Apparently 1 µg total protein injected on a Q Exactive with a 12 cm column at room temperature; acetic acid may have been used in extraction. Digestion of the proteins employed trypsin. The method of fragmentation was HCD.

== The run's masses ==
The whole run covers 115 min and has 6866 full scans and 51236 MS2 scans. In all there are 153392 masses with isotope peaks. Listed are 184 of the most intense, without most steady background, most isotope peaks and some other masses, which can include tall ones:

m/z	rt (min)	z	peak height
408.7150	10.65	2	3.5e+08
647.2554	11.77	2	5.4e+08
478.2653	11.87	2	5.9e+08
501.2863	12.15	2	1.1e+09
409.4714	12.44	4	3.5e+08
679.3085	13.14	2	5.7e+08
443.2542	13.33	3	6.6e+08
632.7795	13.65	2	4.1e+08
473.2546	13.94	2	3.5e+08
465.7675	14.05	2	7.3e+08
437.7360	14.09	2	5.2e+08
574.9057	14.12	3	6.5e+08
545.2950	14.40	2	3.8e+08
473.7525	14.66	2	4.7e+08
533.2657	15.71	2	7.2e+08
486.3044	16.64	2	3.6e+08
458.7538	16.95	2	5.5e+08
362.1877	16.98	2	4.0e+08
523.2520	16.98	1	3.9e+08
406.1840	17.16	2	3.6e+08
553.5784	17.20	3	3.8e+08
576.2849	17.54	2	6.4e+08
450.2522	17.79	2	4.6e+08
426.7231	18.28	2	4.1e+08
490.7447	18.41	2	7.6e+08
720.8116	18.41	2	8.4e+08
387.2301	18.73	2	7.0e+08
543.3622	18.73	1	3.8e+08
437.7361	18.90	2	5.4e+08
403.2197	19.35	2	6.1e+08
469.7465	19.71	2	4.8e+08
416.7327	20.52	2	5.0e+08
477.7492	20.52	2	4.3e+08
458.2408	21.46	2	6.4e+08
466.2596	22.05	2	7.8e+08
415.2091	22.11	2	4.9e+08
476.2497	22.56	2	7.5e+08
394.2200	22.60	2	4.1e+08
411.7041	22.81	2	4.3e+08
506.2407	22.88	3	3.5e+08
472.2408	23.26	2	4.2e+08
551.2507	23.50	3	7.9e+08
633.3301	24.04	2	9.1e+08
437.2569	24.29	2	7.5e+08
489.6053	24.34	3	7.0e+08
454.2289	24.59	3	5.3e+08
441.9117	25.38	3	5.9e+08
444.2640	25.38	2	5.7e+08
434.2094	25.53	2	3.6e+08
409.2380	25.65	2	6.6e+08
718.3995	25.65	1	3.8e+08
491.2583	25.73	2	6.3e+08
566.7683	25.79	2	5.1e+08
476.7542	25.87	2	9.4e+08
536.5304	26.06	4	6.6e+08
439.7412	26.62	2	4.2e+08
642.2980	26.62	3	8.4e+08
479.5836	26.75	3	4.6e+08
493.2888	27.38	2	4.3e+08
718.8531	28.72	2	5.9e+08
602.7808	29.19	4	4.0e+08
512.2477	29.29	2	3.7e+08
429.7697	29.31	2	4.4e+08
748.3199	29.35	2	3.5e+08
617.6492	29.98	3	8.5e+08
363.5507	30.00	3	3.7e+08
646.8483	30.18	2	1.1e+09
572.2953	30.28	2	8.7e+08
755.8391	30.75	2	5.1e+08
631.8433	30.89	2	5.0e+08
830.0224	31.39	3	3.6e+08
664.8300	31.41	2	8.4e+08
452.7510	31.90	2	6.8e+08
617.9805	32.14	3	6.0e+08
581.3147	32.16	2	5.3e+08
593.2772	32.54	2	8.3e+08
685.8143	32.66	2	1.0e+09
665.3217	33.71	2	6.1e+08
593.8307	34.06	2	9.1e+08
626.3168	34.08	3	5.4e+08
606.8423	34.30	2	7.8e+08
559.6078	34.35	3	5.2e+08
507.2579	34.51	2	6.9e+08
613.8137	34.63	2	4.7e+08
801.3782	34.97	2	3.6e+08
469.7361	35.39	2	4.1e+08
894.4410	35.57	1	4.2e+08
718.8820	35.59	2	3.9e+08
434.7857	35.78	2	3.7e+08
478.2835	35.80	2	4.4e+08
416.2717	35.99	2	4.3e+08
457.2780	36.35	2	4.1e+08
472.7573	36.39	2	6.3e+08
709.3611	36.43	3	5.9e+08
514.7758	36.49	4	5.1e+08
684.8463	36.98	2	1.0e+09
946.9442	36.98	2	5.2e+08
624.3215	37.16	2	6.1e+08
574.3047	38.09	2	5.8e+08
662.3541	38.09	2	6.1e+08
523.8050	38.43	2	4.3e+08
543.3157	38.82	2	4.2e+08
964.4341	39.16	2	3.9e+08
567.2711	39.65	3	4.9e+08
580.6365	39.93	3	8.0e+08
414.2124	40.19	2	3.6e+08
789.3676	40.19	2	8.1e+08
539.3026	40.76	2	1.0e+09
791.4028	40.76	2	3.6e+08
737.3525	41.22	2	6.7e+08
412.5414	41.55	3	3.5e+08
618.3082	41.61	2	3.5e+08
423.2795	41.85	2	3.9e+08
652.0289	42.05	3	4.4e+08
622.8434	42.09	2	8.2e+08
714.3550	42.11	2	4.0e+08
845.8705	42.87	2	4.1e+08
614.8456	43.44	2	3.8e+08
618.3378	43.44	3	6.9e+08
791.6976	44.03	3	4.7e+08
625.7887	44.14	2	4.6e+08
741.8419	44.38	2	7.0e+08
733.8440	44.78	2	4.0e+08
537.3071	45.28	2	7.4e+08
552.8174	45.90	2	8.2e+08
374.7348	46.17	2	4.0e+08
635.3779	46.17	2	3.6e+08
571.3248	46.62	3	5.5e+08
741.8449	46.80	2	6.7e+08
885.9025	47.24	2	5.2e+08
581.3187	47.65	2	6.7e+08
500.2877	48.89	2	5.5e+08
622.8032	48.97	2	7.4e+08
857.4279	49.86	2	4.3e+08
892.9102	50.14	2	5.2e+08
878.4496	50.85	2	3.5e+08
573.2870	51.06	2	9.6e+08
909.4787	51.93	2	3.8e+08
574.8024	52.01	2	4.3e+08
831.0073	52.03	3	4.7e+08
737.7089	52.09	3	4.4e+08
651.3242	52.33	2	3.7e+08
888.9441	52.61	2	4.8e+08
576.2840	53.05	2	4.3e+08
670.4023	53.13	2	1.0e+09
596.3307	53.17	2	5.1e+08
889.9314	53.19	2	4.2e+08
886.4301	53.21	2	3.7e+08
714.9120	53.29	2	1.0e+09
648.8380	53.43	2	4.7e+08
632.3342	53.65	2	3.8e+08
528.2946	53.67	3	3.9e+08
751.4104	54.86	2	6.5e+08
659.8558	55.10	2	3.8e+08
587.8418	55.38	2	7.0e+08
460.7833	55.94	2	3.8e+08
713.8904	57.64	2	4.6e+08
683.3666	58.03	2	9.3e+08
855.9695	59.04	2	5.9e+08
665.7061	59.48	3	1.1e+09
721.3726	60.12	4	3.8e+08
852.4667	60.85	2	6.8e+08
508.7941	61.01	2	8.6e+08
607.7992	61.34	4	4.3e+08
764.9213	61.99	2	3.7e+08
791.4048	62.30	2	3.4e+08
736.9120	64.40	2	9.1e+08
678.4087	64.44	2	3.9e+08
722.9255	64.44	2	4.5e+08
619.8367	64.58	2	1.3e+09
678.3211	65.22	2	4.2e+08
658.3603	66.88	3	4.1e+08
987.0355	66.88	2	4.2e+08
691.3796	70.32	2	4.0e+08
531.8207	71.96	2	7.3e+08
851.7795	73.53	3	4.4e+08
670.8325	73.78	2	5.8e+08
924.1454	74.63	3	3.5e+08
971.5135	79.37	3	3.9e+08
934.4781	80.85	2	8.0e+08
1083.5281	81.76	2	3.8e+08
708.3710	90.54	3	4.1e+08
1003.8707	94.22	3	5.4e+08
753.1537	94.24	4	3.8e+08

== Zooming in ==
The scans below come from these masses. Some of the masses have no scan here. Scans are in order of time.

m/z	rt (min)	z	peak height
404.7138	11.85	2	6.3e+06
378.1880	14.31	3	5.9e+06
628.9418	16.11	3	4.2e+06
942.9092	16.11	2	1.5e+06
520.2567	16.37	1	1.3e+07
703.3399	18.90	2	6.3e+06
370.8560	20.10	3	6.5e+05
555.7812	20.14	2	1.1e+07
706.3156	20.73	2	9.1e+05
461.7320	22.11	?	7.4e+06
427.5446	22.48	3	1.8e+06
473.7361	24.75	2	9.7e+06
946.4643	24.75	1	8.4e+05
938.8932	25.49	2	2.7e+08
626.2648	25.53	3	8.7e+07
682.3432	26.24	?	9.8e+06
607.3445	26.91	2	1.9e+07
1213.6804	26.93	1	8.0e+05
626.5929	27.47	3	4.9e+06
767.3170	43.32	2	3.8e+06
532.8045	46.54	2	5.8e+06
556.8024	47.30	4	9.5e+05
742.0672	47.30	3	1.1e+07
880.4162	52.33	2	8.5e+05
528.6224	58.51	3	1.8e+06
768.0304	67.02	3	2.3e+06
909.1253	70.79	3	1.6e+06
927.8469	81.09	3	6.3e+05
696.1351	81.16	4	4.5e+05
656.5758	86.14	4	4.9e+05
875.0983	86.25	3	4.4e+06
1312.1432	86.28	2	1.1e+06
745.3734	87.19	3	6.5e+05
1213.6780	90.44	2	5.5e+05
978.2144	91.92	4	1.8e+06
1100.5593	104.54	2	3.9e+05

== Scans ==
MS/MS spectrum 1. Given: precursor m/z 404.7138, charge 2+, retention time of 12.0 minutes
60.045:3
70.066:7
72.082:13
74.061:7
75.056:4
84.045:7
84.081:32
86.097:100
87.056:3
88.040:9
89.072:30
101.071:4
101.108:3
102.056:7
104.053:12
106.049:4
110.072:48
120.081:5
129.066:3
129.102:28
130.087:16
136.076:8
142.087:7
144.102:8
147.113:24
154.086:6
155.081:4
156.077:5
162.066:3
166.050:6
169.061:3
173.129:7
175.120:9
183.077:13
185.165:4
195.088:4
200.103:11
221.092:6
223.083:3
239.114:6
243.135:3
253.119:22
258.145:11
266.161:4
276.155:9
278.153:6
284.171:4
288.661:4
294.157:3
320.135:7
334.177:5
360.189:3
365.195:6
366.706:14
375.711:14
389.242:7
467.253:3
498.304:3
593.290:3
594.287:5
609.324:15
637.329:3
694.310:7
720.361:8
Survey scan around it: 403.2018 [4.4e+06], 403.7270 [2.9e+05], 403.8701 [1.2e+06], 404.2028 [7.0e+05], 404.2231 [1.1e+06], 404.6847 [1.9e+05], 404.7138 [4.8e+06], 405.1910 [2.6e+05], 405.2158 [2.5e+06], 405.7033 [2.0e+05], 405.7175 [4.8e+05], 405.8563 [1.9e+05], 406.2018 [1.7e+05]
Hits:
  AQGYLEK	98%
Peak assignments: immonium E-H2O at 84.045; immonium K-NH3 at 84.081; immonium L/I at 86.097; immonium Q at 101.071; immonium K at 101.108; immonium E at 102.056; y1-H2O at 129.102; y1-NH3 at 130.087; immonium Y at 136.076; y1 at 147.113; b2-NH3 at 183.077; b2 at 200.103; b3-H2O at 239.114; y2-H2O at 258.145; y2 at 276.155; internal-GYL at 334.177; y6-H2O++ at 360.189; y3 at 389.242; y5 at 609.324; y6-NH3 at 720.361

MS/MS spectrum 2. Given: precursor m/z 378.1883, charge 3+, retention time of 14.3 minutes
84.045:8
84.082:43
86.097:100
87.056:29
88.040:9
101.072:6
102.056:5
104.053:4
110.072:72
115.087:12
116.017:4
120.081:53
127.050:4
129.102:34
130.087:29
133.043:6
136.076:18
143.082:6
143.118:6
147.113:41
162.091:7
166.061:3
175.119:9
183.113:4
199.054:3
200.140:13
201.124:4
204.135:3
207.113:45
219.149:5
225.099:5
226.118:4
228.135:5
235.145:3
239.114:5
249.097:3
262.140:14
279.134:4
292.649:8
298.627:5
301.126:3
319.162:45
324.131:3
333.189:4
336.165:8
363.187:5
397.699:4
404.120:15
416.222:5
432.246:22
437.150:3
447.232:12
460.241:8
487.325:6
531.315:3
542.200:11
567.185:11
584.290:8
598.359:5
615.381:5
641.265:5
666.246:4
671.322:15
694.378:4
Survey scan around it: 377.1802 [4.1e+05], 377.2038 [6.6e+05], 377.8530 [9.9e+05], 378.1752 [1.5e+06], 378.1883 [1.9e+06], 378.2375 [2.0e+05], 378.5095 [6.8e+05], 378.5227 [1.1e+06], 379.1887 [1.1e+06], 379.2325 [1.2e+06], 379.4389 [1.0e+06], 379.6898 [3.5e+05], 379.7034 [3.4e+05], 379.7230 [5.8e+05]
Hits:
  NGEHYVIGDK as its M+1 isotope	90%
Peak assignments: immonium E-H2O at 84.045; immonium K-NH3 at 84.082; immonium L/I at 86.097; a1 at 87.056; immonium D at 88.040; immonium E at 102.056; immonium H at 110.072; y1-H2O at 129.102; y1-NH3 at 130.087; immonium Y at 136.076; y1 at 147.113; y2 at 262.140; y3 at 319.162; internal-GEH at 324.131; y7++ at 416.222; y4 at 432.246; y5 at 531.315; y6 at 694.378
Looks chimeric with: SFNLSHNASR, 3+, precursor 378.19. Ions: y1 at 175.119; y3 at 333.189; y4 at 447.232; y5 at 584.290; y6 at 671.322

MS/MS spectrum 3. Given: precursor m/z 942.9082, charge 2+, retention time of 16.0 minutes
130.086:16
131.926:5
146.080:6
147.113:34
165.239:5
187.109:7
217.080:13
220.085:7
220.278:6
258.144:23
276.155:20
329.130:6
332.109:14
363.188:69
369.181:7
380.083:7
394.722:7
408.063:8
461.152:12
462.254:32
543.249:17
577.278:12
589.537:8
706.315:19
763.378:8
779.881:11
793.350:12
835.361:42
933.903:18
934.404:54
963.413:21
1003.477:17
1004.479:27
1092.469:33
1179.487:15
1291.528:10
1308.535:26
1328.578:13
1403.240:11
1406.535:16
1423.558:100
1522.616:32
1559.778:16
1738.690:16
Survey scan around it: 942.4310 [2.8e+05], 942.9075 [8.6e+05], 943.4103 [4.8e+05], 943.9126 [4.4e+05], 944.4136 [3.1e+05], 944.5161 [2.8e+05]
Hits:
  RQEEYEQESEDVSEK	99%
Peak assignments: y1-NH3 at 130.086; y1 at 147.113; internal-VS at 187.109; internal-ES at 217.080; y2-H2O at 258.144; y2 at 276.155; internal-SED at 332.109; y3 at 363.188; internal-ESED at 461.152; y4 at 462.254; b4 at 543.249; y5 at 577.278; b5 at 706.315; y7 at 793.350; b6 at 835.361; prec-H2O++ at 933.903; prec-NH3++ at 934.404; b7 at 963.413; b8 at 1092.469; b9 at 1179.487; b10-NH3 at 1291.528; b10 at 1308.535; b11-NH3 at 1406.535; b11 at 1423.558; b12 at 1522.616; b14 at 1738.690

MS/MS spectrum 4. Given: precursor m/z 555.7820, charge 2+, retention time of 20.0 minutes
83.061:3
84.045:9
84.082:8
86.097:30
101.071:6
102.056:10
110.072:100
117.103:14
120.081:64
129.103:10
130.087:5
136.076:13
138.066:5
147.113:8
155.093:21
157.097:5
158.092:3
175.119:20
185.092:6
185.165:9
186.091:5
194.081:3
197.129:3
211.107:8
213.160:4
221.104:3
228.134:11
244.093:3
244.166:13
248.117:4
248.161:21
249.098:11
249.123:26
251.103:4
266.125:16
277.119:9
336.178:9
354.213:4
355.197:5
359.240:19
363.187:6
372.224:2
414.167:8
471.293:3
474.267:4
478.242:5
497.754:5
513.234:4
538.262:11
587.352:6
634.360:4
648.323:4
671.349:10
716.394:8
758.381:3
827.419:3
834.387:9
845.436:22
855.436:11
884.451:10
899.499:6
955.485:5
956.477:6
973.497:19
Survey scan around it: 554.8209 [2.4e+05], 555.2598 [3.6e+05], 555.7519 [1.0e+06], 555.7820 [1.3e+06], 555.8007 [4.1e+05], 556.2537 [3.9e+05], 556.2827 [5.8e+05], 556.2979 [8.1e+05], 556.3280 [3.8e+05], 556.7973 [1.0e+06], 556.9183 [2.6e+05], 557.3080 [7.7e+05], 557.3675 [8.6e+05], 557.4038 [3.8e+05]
Hits:
  HQEELDALR	99%
Peak assignments: immonium E-H2O at 84.045; immonium L/I at 86.097; immonium Q at 101.071; immonium E at 102.056; immonium H at 110.072; y1-NH3 at 158.092; y1 at 175.119; b2-H2O at 248.117; b2-NH3 at 249.098; b2 at 266.125; y3 at 359.240; y4 at 474.267; y8-H2O++ at 478.242; y5 at 587.352; y6 at 716.394; y7-H2O at 827.419; y7 at 845.436; y8-H2O at 955.485; y8-NH3 at 956.477; y8 at 973.497

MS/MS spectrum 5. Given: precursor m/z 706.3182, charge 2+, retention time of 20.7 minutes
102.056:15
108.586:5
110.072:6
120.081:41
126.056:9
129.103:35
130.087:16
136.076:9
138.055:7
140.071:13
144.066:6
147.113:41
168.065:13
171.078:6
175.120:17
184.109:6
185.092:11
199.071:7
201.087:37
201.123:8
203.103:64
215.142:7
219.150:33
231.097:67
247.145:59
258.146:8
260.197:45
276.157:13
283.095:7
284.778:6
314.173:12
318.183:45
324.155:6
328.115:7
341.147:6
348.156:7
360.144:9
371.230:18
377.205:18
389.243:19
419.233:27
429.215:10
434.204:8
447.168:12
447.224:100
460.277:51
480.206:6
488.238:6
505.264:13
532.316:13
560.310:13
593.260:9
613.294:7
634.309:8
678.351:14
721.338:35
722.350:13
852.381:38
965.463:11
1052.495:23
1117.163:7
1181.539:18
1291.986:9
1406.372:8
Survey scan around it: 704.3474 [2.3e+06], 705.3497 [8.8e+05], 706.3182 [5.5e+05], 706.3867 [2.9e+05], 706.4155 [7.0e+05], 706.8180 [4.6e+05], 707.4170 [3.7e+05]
Hits:
  TEESLMSEQTEK	99%
Peak assignments: immonium E at 102.056; y1-H2O at 129.103; y1-NH3 at 130.087; y1 at 147.113; a2 at 203.103; b2 at 231.097; y2-H2O at 258.146; y2 at 276.157; b3 at 360.144; y3 at 377.205; b4 at 447.168; y4-NH3 at 488.238; y4 at 505.264; y5 at 634.309; y6 at 721.338; y7 at 852.381; y8 at 965.463; y9 at 1052.495; y10 at 1181.539

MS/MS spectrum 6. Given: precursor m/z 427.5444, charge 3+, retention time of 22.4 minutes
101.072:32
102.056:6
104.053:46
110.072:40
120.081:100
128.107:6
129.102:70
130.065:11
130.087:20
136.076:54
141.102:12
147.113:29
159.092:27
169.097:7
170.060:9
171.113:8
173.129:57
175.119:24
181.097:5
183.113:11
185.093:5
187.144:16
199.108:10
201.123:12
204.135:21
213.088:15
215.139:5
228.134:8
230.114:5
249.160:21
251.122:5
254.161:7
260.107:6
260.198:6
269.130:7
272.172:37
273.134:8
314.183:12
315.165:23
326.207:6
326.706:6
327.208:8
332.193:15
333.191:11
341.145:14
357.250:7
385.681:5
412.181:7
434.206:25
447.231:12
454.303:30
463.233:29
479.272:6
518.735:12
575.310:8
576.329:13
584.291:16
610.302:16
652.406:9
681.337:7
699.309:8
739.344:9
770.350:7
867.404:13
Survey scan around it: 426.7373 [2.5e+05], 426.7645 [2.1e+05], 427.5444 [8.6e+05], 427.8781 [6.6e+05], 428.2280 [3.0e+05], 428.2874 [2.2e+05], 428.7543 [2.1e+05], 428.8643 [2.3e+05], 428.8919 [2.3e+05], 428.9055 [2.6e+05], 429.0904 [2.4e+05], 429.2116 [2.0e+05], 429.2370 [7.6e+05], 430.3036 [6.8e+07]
Hits:
  LNWPADHASNR	95%
Peak assignments: immonium H at 110.072; immonium W at 159.092; y1 at 175.119; b2 at 228.134; y7++ at 385.681; y8++ at 434.206; y4 at 447.231; y9-NH3++ at 518.735; y5 at 584.291; y7 at 770.350; y8 at 867.404
Looks chimeric with: MKPDQAFMQGK, 3+, precursor 427.54. Ions: y1 at 147.113; y2 at 204.135; y3 at 332.193; y4 at 463.233; y5 at 610.302; y6 at 681.337

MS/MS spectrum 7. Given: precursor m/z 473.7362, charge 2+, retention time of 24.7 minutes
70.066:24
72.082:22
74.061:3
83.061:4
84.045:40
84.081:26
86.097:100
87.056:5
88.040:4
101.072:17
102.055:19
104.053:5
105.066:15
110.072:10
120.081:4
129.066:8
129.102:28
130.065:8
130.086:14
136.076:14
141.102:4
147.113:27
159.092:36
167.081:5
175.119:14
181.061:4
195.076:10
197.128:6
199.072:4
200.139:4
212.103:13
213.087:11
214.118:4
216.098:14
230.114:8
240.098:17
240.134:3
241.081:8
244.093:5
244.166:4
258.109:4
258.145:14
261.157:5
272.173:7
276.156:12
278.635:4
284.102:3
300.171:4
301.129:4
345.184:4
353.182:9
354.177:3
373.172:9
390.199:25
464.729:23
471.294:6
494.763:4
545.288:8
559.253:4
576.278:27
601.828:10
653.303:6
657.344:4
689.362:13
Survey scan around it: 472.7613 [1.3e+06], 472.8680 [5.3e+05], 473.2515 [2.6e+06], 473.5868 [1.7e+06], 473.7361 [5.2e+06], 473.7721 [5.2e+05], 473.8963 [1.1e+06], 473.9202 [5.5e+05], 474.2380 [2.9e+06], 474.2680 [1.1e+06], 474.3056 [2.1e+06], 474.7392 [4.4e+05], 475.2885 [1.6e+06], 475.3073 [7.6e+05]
Hits:
  QELWNEK	99%
Peak assignments: immonium E-H2O at 84.045; immonium K-NH3 at 84.081; immonium L/I at 86.097; immonium N at 87.056; a1 at 101.072; immonium E at 102.055; y1-H2O at 129.102; y1-NH3 at 130.086; y1 at 147.113; immonium W at 159.092; internal-NE-CO at 216.098; a2 at 230.114; b2-H2O at 240.098; b2-NH3 at 241.081; internal-NE at 244.093; b2 at 258.109; y2-H2O at 258.145; internal-LW-CO at 272.173; y2 at 276.156; internal-LW at 300.171; internal-WN at 301.129; y5++ at 345.184; b3-H2O at 353.182; y3-NH3 at 373.172; y3 at 390.199; prec-H2O++ at 464.729; y4-NH3 at 559.253; y4 at 576.278; b5-H2O at 653.303; y5 at 689.362

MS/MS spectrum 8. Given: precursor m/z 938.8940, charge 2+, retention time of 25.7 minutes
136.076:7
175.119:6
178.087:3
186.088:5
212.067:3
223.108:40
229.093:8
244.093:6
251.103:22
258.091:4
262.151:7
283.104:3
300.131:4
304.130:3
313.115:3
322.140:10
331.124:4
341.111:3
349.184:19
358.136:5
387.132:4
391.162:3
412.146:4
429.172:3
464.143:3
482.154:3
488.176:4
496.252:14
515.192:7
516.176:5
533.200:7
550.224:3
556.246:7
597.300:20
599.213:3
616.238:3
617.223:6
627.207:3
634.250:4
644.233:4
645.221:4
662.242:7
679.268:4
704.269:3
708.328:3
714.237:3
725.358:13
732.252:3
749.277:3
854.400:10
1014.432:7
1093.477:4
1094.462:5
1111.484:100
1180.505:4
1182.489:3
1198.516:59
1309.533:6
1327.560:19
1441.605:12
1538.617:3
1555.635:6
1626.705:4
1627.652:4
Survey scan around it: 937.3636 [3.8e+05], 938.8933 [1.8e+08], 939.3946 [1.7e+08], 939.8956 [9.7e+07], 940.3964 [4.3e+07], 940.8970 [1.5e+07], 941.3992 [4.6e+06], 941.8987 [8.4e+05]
Hits:
  SYANNESPC[Carbamidomethyl]EQTFSSR	99%
Peak assignments: immonium Y at 136.076; y1 at 175.119; internal-AN at 186.088; a2 at 223.108; internal-NN at 229.093; internal-NE at 244.093; b2 at 251.103; internal-PC[Carbamidomethyl] at 258.091; y2 at 262.151; internal-ANN at 300.131; b3-H2O at 304.130; internal-NES-H2O at 313.115; b3 at 322.140; internal-NES at 331.124; y3 at 349.184; internal-NNE at 358.136; internal-PC[Carbamidomethyl]E at 387.132; internal-ANNE at 429.172; y4 at 496.252; internal-PC[Carbamidomethyl]EQ at 515.192; b5-NH3 at 533.200; b5 at 550.224; y9++ at 556.246; y5 at 597.300; internal-PC[Carbamidomethyl]EQT at 616.238; b6-NH3 at 662.242; b6 at 679.268; y6-NH3 at 708.328; y6 at 725.358; b7-NH3 at 749.277; y7 at 854.400; y8 at 1014.432; y9-H2O at 1093.477; y9-NH3 at 1094.462; y9 at 1111.484; y10-H2O at 1180.505; y10 at 1198.516; y11 at 1327.560; y12 at 1441.605; y13-NH3 at 1538.617; y13 at 1555.635

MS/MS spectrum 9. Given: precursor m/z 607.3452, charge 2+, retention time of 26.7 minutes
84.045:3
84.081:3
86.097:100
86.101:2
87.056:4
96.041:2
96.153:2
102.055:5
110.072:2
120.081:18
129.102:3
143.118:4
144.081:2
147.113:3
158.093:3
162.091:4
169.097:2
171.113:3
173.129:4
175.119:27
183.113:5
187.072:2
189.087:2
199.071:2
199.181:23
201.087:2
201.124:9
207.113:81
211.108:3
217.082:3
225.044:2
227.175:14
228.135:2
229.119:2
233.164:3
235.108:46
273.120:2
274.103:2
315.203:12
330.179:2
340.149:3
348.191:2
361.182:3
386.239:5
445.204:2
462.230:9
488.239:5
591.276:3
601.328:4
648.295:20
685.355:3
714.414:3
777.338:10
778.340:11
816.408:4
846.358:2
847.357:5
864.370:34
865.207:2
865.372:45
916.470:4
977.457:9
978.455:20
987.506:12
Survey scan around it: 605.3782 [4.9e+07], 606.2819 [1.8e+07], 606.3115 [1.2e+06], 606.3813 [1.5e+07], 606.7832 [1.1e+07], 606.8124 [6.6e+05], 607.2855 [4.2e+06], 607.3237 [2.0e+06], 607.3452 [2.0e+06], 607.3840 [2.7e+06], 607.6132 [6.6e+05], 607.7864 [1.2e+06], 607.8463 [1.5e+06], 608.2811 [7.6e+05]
Hits:
  ILASDLSQAPAK	99%
Peak assignments: immonium Q-NH3 at 84.045; immonium K-NH3 at 84.081; immonium L/I at 86.097; y1-H2O at 129.102; y1 at 147.113; a2 at 199.181; y2-NH3 at 201.124; b2 at 227.175; internal-ASD at 274.103; y3 at 315.203; y4 at 386.239; y6 at 601.328; y7 at 714.414; y9 at 916.470; y10 at 987.506

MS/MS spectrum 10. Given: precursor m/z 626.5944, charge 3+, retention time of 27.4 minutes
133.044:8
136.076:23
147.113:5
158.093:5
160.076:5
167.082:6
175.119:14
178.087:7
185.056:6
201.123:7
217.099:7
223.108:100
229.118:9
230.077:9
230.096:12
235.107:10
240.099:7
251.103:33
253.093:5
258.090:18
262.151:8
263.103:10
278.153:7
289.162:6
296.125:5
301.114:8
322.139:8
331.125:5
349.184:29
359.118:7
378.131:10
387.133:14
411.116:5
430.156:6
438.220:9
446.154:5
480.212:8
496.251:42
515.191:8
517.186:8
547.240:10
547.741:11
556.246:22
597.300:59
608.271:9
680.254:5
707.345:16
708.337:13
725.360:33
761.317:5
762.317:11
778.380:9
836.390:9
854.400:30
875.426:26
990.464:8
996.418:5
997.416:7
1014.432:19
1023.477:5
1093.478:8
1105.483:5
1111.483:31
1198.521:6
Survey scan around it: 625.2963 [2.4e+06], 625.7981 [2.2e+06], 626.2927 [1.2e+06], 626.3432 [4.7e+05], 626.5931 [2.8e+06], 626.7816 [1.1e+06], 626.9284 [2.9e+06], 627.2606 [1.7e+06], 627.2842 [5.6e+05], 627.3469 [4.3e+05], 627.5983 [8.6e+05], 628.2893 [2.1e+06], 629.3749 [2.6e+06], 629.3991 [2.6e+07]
Compared with scan 8, the neutral mass is about 0.99 Da heavier. The peaks in common include scan 8's y4, y5, y6, y7, y8, y9, y9++ and y10. Moved by the same mass: that scan's b6 to 680.254.
Hits:
  SYAN[Deamidated]NESPC[Carbamidomethyl]EQTFSSR	55%
  SYANN[Deamidated]ESPC[Carbamidomethyl]EQTFSSR	40%
These differ only in where the modification sits.
Peak assignments under the best match: immonium C(cam) at 133.044; immonium Y at 136.076; y1-NH3 at 158.093; y1 at 175.119; a2 at 223.108; internal-N[Deamidated]N at 230.077; internal-PC[Carbamidomethyl]-CO at 230.096; internal-YA at 235.107; b2 at 251.103; internal-PC[Carbamidomethyl] at 258.090; y2 at 262.151; internal-AN[Deamidated]N at 301.114; b3 at 322.139; internal-NES at 331.125; y3 at 349.184; internal-N[Deamidated]NE at 359.118; internal-PC[Carbamidomethyl]E at 387.133; internal-AN[Deamidated]NE at 430.156; internal-N[Deamidated]NES at 446.154; y4 at 496.251; internal-PC[Carbamidomethyl]EQ at 515.191; y9-H2O++ at 547.240; y9-H2O++ isotope at 547.741; y9++ at 556.246; y5 at 597.300; b6 at 680.254; y6-H2O at 707.345; y6-NH3 at 708.337; y6 at 725.360; y7-H2O at 836.390; y7 at 854.400; y8-H2O at 996.418; y8 at 1014.432; y9-H2O at 1093.478; y9 at 1111.483; y10 at 1198.521

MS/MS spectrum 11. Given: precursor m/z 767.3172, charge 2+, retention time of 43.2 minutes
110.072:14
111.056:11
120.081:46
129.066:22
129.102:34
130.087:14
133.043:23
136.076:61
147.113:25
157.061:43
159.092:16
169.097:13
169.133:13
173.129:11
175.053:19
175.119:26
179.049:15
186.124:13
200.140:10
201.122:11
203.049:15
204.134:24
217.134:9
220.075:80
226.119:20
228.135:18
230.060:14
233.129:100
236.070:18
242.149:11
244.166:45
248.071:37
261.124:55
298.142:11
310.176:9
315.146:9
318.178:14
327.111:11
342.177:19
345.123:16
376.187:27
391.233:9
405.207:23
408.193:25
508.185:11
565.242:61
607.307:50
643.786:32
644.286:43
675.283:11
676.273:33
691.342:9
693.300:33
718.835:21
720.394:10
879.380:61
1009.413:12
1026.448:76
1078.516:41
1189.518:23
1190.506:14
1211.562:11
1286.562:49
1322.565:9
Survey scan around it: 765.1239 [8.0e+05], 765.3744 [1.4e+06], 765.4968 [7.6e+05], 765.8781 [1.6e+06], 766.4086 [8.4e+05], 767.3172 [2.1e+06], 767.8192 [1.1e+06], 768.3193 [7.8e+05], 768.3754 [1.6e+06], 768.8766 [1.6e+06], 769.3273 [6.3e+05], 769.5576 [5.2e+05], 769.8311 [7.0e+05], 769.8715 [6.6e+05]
Hits:
  C[Carbamidomethyl]SPYFWQC[Carbamidomethyl]SNGK	99%
Peak assignments: immonium F at 120.081; y1-H2O at 129.102; y1-NH3 at 130.087; a1 at 133.043; immonium Y at 136.076; y1 at 147.113; immonium W at 159.092; y2-H2O at 186.124; y2 at 204.134; a2 at 220.075; b2-H2O at 230.060; internal-PY-CO at 233.129; b2 at 248.071; internal-PY at 261.124; internal-WQ at 315.146; y3 at 318.178; b3-H2O at 327.111; b3 at 345.123; y4 at 405.207; internal-PYF at 408.193; b4 at 508.185; y5 at 565.242; y10++ at 643.786; y10++ isotope at 644.286; y6-H2O at 675.283; y6-NH3 at 676.273; y6 at 693.300; y7 at 879.380; y8-NH3 at 1009.413; y8 at 1026.448; y9 at 1189.518; y10 at 1286.562

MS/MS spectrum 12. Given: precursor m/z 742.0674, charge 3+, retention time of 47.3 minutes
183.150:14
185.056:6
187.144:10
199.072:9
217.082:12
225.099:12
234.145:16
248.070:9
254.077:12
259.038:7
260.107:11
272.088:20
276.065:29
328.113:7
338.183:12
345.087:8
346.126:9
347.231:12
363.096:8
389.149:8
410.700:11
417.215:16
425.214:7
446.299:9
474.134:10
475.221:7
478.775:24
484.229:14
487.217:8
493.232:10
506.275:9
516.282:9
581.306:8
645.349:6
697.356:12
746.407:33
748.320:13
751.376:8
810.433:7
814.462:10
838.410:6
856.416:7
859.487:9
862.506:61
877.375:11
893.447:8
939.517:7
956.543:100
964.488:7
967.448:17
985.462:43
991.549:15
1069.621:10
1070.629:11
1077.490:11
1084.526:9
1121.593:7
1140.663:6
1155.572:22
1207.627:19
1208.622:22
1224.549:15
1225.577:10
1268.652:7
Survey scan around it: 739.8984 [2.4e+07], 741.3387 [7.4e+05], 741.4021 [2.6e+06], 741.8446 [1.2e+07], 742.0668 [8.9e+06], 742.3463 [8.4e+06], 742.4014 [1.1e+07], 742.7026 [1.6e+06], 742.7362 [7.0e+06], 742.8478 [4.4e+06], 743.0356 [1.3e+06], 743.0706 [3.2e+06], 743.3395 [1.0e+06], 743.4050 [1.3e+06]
Hits:
  SHLSVGSTSEVALPITQQELK	99%
Peak assignments: internal-SE-H2O at 199.072; internal-SE at 217.082; b2 at 225.099; b3 at 338.183; b4 at 425.214; y8++ at 478.775; b10-H2O++ at 484.229; internal-TQQE at 487.217; b10++ at 493.232; b5-H2O at 506.275; b6 at 581.306; y5 at 645.349; internal-PITQQE at 697.356; y6 at 746.407; b8-H2O at 751.376; b9-H2O at 838.410; b9 at 856.416; y7 at 859.487; y8-NH3 at 939.517; y8 at 956.543; b10-H2O at 967.448; b10 at 985.462; y19-H2O++ at 991.549; y9 at 1069.621; y9 isotope at 1070.629; b11 at 1084.526; y10 at 1140.663; b12 at 1155.572; b13 at 1268.652
Looks chimeric with: DC[Carbamidomethyl]SEEPTFAVLSK, 2+, precursor 741.84. Ions: y2 at 234.145; b2 at 276.065; y3 at 347.231; b3 at 363.096; y4 at 446.299; y8 at 862.506; y11 at 1207.627

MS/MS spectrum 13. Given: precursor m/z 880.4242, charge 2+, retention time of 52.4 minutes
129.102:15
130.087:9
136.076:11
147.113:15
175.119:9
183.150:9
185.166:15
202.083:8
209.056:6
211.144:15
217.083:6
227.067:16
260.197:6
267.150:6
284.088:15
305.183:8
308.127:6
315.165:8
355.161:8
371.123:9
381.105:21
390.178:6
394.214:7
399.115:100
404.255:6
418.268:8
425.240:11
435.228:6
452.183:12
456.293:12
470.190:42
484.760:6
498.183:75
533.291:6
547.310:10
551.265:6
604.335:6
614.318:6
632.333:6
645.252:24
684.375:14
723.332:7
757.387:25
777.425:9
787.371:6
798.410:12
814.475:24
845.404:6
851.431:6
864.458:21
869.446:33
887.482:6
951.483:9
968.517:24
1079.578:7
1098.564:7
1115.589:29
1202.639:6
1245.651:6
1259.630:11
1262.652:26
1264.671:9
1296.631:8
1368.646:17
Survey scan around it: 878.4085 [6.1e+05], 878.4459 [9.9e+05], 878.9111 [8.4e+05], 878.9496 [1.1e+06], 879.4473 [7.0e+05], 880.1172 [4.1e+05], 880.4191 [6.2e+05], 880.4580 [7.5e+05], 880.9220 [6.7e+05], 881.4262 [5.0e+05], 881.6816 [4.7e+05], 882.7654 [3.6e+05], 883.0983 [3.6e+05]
Hits:
  EN[Ammonia-loss]GDVFFVANHEGTIK	75%
Peak assignments: y1-H2O at 129.102; y1-NH3 at 130.087; y1 at 147.113; b2-H2O at 209.056; b2 at 227.067; y2 at 260.197; b3 at 284.088; a4 at 371.123; b4-H2O at 381.105; internal-VFF at 394.214; b4 at 399.115; y4 at 418.268; y8++ at 435.228; a5 at 470.190; y9++ at 484.760; b5 at 498.183; y5 at 547.310; b6 at 645.252; y6 at 684.375; y7 at 798.410; y8-H2O at 851.431; y8 at 869.446; y9-NH3 at 951.483; y9 at 968.517; y10-NH3 at 1098.564; y10 at 1115.589; y11 at 1262.652

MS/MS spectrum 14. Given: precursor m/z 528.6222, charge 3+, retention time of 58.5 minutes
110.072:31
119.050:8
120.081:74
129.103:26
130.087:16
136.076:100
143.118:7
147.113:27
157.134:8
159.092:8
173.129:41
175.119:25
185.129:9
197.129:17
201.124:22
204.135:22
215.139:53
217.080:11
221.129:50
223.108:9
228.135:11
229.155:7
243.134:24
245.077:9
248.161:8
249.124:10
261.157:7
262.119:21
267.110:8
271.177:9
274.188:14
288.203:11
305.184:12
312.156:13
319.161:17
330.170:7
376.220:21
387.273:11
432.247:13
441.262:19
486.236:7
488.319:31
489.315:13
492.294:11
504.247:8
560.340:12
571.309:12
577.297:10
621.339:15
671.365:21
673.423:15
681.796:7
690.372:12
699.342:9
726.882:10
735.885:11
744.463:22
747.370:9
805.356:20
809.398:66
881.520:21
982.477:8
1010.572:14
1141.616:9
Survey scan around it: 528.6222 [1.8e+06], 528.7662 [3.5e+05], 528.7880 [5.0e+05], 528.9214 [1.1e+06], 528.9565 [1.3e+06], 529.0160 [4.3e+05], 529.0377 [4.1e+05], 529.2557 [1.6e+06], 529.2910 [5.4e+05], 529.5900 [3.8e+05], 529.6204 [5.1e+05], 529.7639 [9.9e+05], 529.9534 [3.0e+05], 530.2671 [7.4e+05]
Hits:
  IQ[Deamidated]SLMEHALAIAGTK	99%
Peak assignments: immonium H at 110.072; y1-H2O at 129.103; y1-NH3 at 130.087; y1 at 147.113; a2 at 215.139; b2 at 243.134; y2 at 248.161; y3 at 305.184; b3-H2O at 312.156; b3 at 330.170; y4 at 376.220; y9++ at 441.262; b9-NH3++ at 504.247; y6 at 560.340; y11++ at 571.309; y13++ at 671.365; y7 at 673.423; y14-H2O++ at 726.882; y14++ at 735.885; y8 at 744.463; y9 at 881.520; y10 at 1010.572; y11 at 1141.616

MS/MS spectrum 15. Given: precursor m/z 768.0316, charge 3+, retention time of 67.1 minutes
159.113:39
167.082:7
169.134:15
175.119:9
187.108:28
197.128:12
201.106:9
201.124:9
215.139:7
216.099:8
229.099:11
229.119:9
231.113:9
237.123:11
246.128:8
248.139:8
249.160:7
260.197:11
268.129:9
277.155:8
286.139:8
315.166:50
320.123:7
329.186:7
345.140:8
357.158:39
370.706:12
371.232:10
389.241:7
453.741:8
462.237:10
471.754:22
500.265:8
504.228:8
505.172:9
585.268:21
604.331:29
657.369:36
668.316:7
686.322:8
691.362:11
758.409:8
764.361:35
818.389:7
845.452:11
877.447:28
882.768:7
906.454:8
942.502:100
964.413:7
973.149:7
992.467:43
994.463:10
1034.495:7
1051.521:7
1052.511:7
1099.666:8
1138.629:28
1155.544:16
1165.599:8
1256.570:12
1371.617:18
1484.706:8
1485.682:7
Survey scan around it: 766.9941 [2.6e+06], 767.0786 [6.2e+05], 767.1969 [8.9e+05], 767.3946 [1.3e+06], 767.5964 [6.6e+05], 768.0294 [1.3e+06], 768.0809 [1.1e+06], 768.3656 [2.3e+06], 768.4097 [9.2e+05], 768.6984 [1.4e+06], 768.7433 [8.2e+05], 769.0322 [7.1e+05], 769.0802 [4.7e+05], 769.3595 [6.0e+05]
Hits:
  SVQFPMQLDTYDLC[Carbamidomethyl]SQELK	99%
Peak assignments: a2 at 159.113; b2 at 187.108; y2 at 260.197; b3 at 315.166; internal-SQE at 345.140; internal-PMQ at 357.158; y3-H2O at 371.232; y3 at 389.241; b4 at 462.237; y4-NH3 at 500.265; internal-QFPM at 504.228; internal-C[Carbamidomethyl]SQE at 505.172; internal-PMQLD at 585.268; y5 at 604.331; internal-PMQLDT at 686.322; y6 at 764.361; b7 at 818.389; y7 at 877.447; y8 at 992.467; y16++ at 994.463; y9 at 1155.544; y10 at 1256.570; y11 at 1371.617; y12 at 1484.706

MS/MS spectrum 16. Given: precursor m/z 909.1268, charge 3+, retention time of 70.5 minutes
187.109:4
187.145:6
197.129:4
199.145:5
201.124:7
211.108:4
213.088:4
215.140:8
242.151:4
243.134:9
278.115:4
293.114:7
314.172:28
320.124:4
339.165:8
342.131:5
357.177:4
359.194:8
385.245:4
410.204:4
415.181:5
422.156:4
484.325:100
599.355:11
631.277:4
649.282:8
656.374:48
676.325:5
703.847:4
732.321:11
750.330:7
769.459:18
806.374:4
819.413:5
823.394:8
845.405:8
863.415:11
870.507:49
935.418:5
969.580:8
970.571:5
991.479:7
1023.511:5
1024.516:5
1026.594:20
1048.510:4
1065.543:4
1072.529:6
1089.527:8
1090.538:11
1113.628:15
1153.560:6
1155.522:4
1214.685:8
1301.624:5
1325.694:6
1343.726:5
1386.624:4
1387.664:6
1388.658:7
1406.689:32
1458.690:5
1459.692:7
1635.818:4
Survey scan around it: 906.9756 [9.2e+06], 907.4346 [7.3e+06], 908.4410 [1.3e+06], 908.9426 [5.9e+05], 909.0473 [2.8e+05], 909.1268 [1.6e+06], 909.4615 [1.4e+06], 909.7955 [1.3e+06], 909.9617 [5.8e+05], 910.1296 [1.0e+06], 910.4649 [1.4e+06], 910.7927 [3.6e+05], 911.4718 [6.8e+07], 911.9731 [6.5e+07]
Hits:
  LEGDYATIQVYEETSGVTIGDPVLR	99%
Peak assignments: internal-PV at 197.129; internal-VT at 201.124; internal-DP at 213.088; a2 at 215.140; internal-IQ at 242.151; b2 at 243.134; internal-YE at 293.114; b4 at 415.181; internal-YEE at 422.156; y4 at 484.325; y5 at 599.355; b6-H2O at 631.277; b6 at 649.282; y6 at 656.374; b7-H2O at 732.321; b7 at 750.330; y7 at 769.459; b8-H2O at 845.405; b8 at 863.415; y8 at 870.507; y9 at 969.580; b9 at 991.479; y10 at 1026.594; y20-H2O++ at 1065.543; b10-H2O at 1072.529; b10 at 1090.538; y11 at 1113.628; y12 at 1214.685; y13-H2O at 1325.694; y13 at 1343.726; y15 at 1635.818

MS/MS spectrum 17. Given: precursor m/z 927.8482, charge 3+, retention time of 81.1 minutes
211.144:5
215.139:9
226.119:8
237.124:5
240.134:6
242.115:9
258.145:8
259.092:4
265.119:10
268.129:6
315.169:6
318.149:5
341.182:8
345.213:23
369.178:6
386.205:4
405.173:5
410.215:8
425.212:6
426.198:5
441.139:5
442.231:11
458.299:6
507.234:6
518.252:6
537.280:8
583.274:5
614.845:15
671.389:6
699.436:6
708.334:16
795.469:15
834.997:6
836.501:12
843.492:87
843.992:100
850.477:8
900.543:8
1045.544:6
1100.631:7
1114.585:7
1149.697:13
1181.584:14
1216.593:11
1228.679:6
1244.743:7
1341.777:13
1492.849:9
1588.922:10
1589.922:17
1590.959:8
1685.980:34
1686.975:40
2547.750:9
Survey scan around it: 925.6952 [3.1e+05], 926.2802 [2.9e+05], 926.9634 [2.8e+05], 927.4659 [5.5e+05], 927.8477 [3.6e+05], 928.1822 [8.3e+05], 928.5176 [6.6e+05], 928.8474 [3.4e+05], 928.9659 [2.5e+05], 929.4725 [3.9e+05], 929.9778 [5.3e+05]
Hits:
  GVTTTTSATYLPPGWVSLLHLQLPTK	90%
Peak assignments: b3-H2O at 240.134; b3 at 258.145; b4-H2O at 341.182; y3 at 345.213; b5-H2O at 442.231; y4 at 458.299; internal-PPGWV at 537.280; y6 at 699.436; y7 at 836.501; y15++ at 843.492; y15++ isotope at 843.992; y10 at 1149.697; y14 at 1588.922; y14 isotope at 1589.922; y15 at 1685.980; y15 isotope at 1686.975

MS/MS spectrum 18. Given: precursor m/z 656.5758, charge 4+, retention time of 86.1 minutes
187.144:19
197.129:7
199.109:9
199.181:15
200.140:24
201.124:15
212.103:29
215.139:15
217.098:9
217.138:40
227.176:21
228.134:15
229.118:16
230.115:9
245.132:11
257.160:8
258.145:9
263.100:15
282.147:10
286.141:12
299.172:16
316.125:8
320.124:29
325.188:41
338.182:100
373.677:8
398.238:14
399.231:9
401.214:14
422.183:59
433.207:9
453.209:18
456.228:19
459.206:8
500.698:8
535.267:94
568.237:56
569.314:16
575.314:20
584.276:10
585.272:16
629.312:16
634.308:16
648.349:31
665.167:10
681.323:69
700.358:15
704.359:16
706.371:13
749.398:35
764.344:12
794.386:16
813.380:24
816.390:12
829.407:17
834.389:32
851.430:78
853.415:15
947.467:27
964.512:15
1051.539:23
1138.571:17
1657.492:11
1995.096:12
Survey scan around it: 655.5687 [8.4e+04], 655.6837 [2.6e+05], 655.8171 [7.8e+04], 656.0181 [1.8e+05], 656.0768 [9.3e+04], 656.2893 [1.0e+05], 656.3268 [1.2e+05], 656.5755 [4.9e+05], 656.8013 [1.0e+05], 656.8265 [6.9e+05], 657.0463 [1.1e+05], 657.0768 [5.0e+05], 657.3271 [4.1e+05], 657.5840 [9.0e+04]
Hits:
  MLPNLMELDLSNNSSLGLLDDYR	99%
Peak assignments: a2 at 217.138; b2 at 245.132; internal-SLG at 258.145; internal-SNN at 316.125; internal-LPN at 325.188; y2 at 338.182; y3 at 453.209; b4 at 456.228; y4 at 568.237; b5 at 569.314; internal-PNLME at 585.272; y5 at 681.323; b6 at 700.358; b7 at 829.407; y7-NH3 at 834.389; y7 at 851.430; y8-NH3 at 947.467; y8 at 964.512; y9 at 1051.539; y10 at 1138.571

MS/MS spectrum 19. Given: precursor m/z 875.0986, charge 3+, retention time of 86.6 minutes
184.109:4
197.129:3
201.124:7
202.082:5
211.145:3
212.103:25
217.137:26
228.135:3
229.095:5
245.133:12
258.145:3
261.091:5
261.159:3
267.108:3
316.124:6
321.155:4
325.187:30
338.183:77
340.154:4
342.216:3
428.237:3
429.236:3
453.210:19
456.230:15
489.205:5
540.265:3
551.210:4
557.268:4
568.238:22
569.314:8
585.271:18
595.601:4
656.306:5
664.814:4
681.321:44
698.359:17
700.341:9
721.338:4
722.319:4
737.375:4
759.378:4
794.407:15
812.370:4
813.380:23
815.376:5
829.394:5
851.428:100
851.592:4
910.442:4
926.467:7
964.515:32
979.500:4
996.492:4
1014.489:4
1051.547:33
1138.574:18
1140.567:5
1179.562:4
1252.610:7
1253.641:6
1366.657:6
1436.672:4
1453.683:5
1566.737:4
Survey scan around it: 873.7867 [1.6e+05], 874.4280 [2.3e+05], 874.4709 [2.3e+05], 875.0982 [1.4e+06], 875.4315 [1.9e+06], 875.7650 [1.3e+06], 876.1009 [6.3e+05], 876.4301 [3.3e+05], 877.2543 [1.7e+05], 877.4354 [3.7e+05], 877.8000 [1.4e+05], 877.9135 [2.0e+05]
The same neutral mass as scan 18, in a different charge state and at about the same time. Shared peaks include that scan's y2, y3, y4, y5, y7, y8, y9 and y10.
Hits:
  MLPNLMELDLSNNSSLGLLDDYR	99%
Peak assignments: internal-PN-CO at 184.109; internal-LS at 201.124; internal-SN at 202.082; internal-LP at 211.145; internal-PN at 212.103; a2 at 217.137; internal-NL at 228.135; internal-NN at 229.095; b2 at 245.133; internal-SLG at 258.145; internal-ME at 261.091; internal-SNN at 316.124; y2-NH3 at 321.155; internal-LPN at 325.187; y2 at 338.183; internal-LDLS at 429.236; y3 at 453.210; b4 at 456.230; internal-MELD at 489.205; y4-NH3 at 551.210; y4 at 568.238; b5 at 569.314; internal-PNLME at 585.271; y5 at 681.321; internal-PNLMEL at 698.359; b6 at 700.341; y6 at 794.407; b7-NH3 at 812.370; b7 at 829.394; y7 at 851.428; y8 at 964.515; y9 at 1051.547; y10 at 1138.574; y11 at 1252.610; y12 at 1366.657; y13-NH3 at 1436.672; y13 at 1453.683

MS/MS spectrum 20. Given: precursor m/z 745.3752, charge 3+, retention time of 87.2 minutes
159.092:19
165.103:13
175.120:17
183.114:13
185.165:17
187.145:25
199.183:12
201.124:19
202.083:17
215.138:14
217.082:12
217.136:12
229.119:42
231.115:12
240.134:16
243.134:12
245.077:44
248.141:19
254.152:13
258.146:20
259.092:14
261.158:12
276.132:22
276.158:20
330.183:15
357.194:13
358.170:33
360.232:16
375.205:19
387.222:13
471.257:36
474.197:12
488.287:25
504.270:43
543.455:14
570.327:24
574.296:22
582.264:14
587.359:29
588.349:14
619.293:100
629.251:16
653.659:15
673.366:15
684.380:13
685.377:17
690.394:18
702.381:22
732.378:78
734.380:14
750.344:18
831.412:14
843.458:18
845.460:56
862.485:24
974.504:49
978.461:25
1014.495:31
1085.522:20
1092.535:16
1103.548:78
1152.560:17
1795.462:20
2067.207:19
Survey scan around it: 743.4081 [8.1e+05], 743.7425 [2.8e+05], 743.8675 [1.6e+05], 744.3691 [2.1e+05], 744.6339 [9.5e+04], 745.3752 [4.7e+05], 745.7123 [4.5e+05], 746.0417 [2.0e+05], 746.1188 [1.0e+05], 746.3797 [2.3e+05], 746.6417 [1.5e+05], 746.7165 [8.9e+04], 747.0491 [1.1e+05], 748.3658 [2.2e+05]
Hits:
  QFVLVDESNVEELIDEVEK	99%
Peak assignments: internal-VE-CO at 201.124; internal-SN at 202.083; internal-EL-CO at 215.138; internal-ES at 217.082; internal-VE at 229.119; internal-EL at 243.134; internal-DE at 245.077; a2 at 248.141; y2-H2O at 258.146; internal-EE at 259.092; b2 at 276.132; y2 at 276.158; b3-H2O at 357.194; b3 at 375.205; b4-NH3 at 471.257; b4 at 488.287; y4 at 504.270; b5-NH3 at 570.327; b5 at 587.359; y5 at 619.293; b6 at 702.381; y6 at 732.378; y7 at 845.460; y8 at 974.504; b9-H2O at 1014.495; y9 at 1103.548

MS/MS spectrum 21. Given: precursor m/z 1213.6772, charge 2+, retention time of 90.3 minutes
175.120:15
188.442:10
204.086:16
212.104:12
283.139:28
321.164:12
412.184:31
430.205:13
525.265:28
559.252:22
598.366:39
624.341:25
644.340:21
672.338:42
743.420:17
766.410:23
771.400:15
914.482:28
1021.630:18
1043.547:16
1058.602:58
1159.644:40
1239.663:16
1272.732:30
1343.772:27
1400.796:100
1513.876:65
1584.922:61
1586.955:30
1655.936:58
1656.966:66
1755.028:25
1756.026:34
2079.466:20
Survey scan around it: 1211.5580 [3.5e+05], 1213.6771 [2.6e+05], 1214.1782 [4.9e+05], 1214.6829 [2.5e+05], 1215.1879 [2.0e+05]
Hits:
  FPNAELVAALGALTPVYTPLNVR	99%
Peak assignments: y1 at 175.120; internal-PN at 212.104; internal-PNA at 283.139; internal-PNAE at 412.184; b4 at 430.205; internal-PNAEL at 525.265; b5 at 559.252; y5 at 598.366; internal-PNAELV at 624.341; a6 at 644.340; b6 at 672.338; b7 at 771.400; y9 at 1058.602; y10 at 1159.644; y11 at 1272.732; y12 at 1343.772; y13 at 1400.796; y14 at 1513.876; y15 at 1584.922; y16 at 1655.936; y17 at 1755.028; y17 isotope at 1756.026

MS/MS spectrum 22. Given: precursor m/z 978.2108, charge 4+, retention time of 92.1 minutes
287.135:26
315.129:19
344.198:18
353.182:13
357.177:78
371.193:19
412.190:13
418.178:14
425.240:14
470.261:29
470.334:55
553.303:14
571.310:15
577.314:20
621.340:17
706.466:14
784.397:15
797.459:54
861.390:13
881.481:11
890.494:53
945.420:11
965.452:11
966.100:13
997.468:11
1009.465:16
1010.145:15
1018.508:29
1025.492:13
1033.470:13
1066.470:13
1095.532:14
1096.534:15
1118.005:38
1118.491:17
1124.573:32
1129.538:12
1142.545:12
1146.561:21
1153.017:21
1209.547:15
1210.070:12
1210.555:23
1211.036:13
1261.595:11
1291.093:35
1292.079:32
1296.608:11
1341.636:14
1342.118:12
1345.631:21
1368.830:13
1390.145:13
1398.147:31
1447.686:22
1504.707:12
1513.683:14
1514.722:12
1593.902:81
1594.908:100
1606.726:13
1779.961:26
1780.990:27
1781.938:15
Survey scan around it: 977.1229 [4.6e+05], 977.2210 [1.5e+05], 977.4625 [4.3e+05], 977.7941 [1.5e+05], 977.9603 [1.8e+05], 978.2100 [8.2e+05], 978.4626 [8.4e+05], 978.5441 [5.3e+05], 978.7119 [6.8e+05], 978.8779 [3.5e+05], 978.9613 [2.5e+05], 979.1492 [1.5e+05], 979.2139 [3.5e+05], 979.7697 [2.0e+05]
Hits:
  GLADQLTNAMVDVYLASQEHFTQDDQPHYVYSPR as its M+1 isotope	70%
  GLADQLTN[Deamidated]AMVDVYLASQEHFTQDDQPHYVYSPR	10%
Deamidation and a 13C precursor both add about 1 Da.
Peak assignments under the best match: internal-TNA at 287.135; internal-ADQ at 315.129; b4 at 357.177; internal-TNAM at 418.178; y5 at 621.340; y6 at 784.397; y15++ at 945.420; y24+++ at 965.452; b10-H2O at 997.468; y8 at 1018.508; b11-H2O at 1096.534; y9-NH3 at 1129.538; y9 at 1146.561; y19++ at 1153.017; y20++ at 1209.547; y10 at 1261.595; y21++ at 1291.093; y23++ at 1398.147; y24++ at 1447.686; y12 at 1504.707

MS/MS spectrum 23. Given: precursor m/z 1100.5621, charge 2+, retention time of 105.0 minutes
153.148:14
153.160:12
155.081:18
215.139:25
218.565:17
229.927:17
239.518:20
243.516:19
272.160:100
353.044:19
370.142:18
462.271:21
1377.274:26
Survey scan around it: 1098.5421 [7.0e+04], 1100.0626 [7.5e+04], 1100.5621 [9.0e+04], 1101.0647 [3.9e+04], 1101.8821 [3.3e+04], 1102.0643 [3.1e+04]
Hits:
  TLEIDGDVEIQTVTINDAPGV as its M+1 isotope	60%
Peak assignments: b2 at 215.139; y3 at 272.160

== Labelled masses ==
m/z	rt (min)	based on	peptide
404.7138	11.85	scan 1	AQGYLEK
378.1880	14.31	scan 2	NGEHYVIGDK as its M+1 isotope
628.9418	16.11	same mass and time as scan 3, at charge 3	RQEEYEQESEDVSEK
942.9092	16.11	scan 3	RQEEYEQESEDVSEK
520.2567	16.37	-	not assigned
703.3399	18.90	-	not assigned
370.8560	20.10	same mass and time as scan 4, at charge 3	HQEELDALR
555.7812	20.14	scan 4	HQEELDALR
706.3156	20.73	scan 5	TEESLMSEQTEK
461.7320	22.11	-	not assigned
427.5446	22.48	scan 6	LNWPADHASNR
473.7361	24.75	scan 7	QELWNEK
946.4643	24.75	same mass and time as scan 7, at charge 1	QELWNEK
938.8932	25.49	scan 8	SYANNESPC[Carbamidomethyl]EQTFSSR
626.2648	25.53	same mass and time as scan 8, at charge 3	SYANNESPC[Carbamidomethyl]EQTFSSR
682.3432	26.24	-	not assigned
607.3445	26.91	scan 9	ILASDLSQAPAK
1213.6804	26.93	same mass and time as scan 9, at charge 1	ILASDLSQAPAK
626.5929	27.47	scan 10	SYAN[Deamidated]NESPC[Carbamidomethyl]EQTFSSR (site uncertain)
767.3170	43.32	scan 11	C[Carbamidomethyl]SPYFWQC[Carbamidomethyl]SNGK
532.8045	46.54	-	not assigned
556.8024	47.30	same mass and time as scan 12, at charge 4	SHLSVGSTSEVALPITQQELK
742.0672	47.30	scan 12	SHLSVGSTSEVALPITQQELK
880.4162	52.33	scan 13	EN[Ammonia-loss]GDVFFVANHEGTIK (uncertain)
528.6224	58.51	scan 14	IQ[Deamidated]SLMEHALAIAGTK
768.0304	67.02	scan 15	SVQFPMQLDTYDLC[Carbamidomethyl]SQELK
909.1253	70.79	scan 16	LEGDYATIQVYEETSGVTIGDPVLR
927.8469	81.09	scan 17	GVTTTTSATYLPPGWVSLLHLQLPTK
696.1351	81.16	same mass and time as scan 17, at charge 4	GVTTTTSATYLPPGWVSLLHLQLPTK
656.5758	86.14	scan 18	MLPNLMELDLSNNSSLGLLDDYR
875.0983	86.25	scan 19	MLPNLMELDLSNNSSLGLLDDYR
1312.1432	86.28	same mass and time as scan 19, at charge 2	MLPNLMELDLSNNSSLGLLDDYR
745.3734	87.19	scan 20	QFVLVDESNVEELIDEVEK
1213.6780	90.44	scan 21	FPNAELVAALGALTPVYTPLNVR
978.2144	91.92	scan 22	GLADQLTNAMVDVYLASQEHFTQDDQPHYVYSPR as its M+1 isotope (uncertain)
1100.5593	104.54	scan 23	TLEIDGDVEIQTVTINDAPGV as its M+1 isotope (uncertain)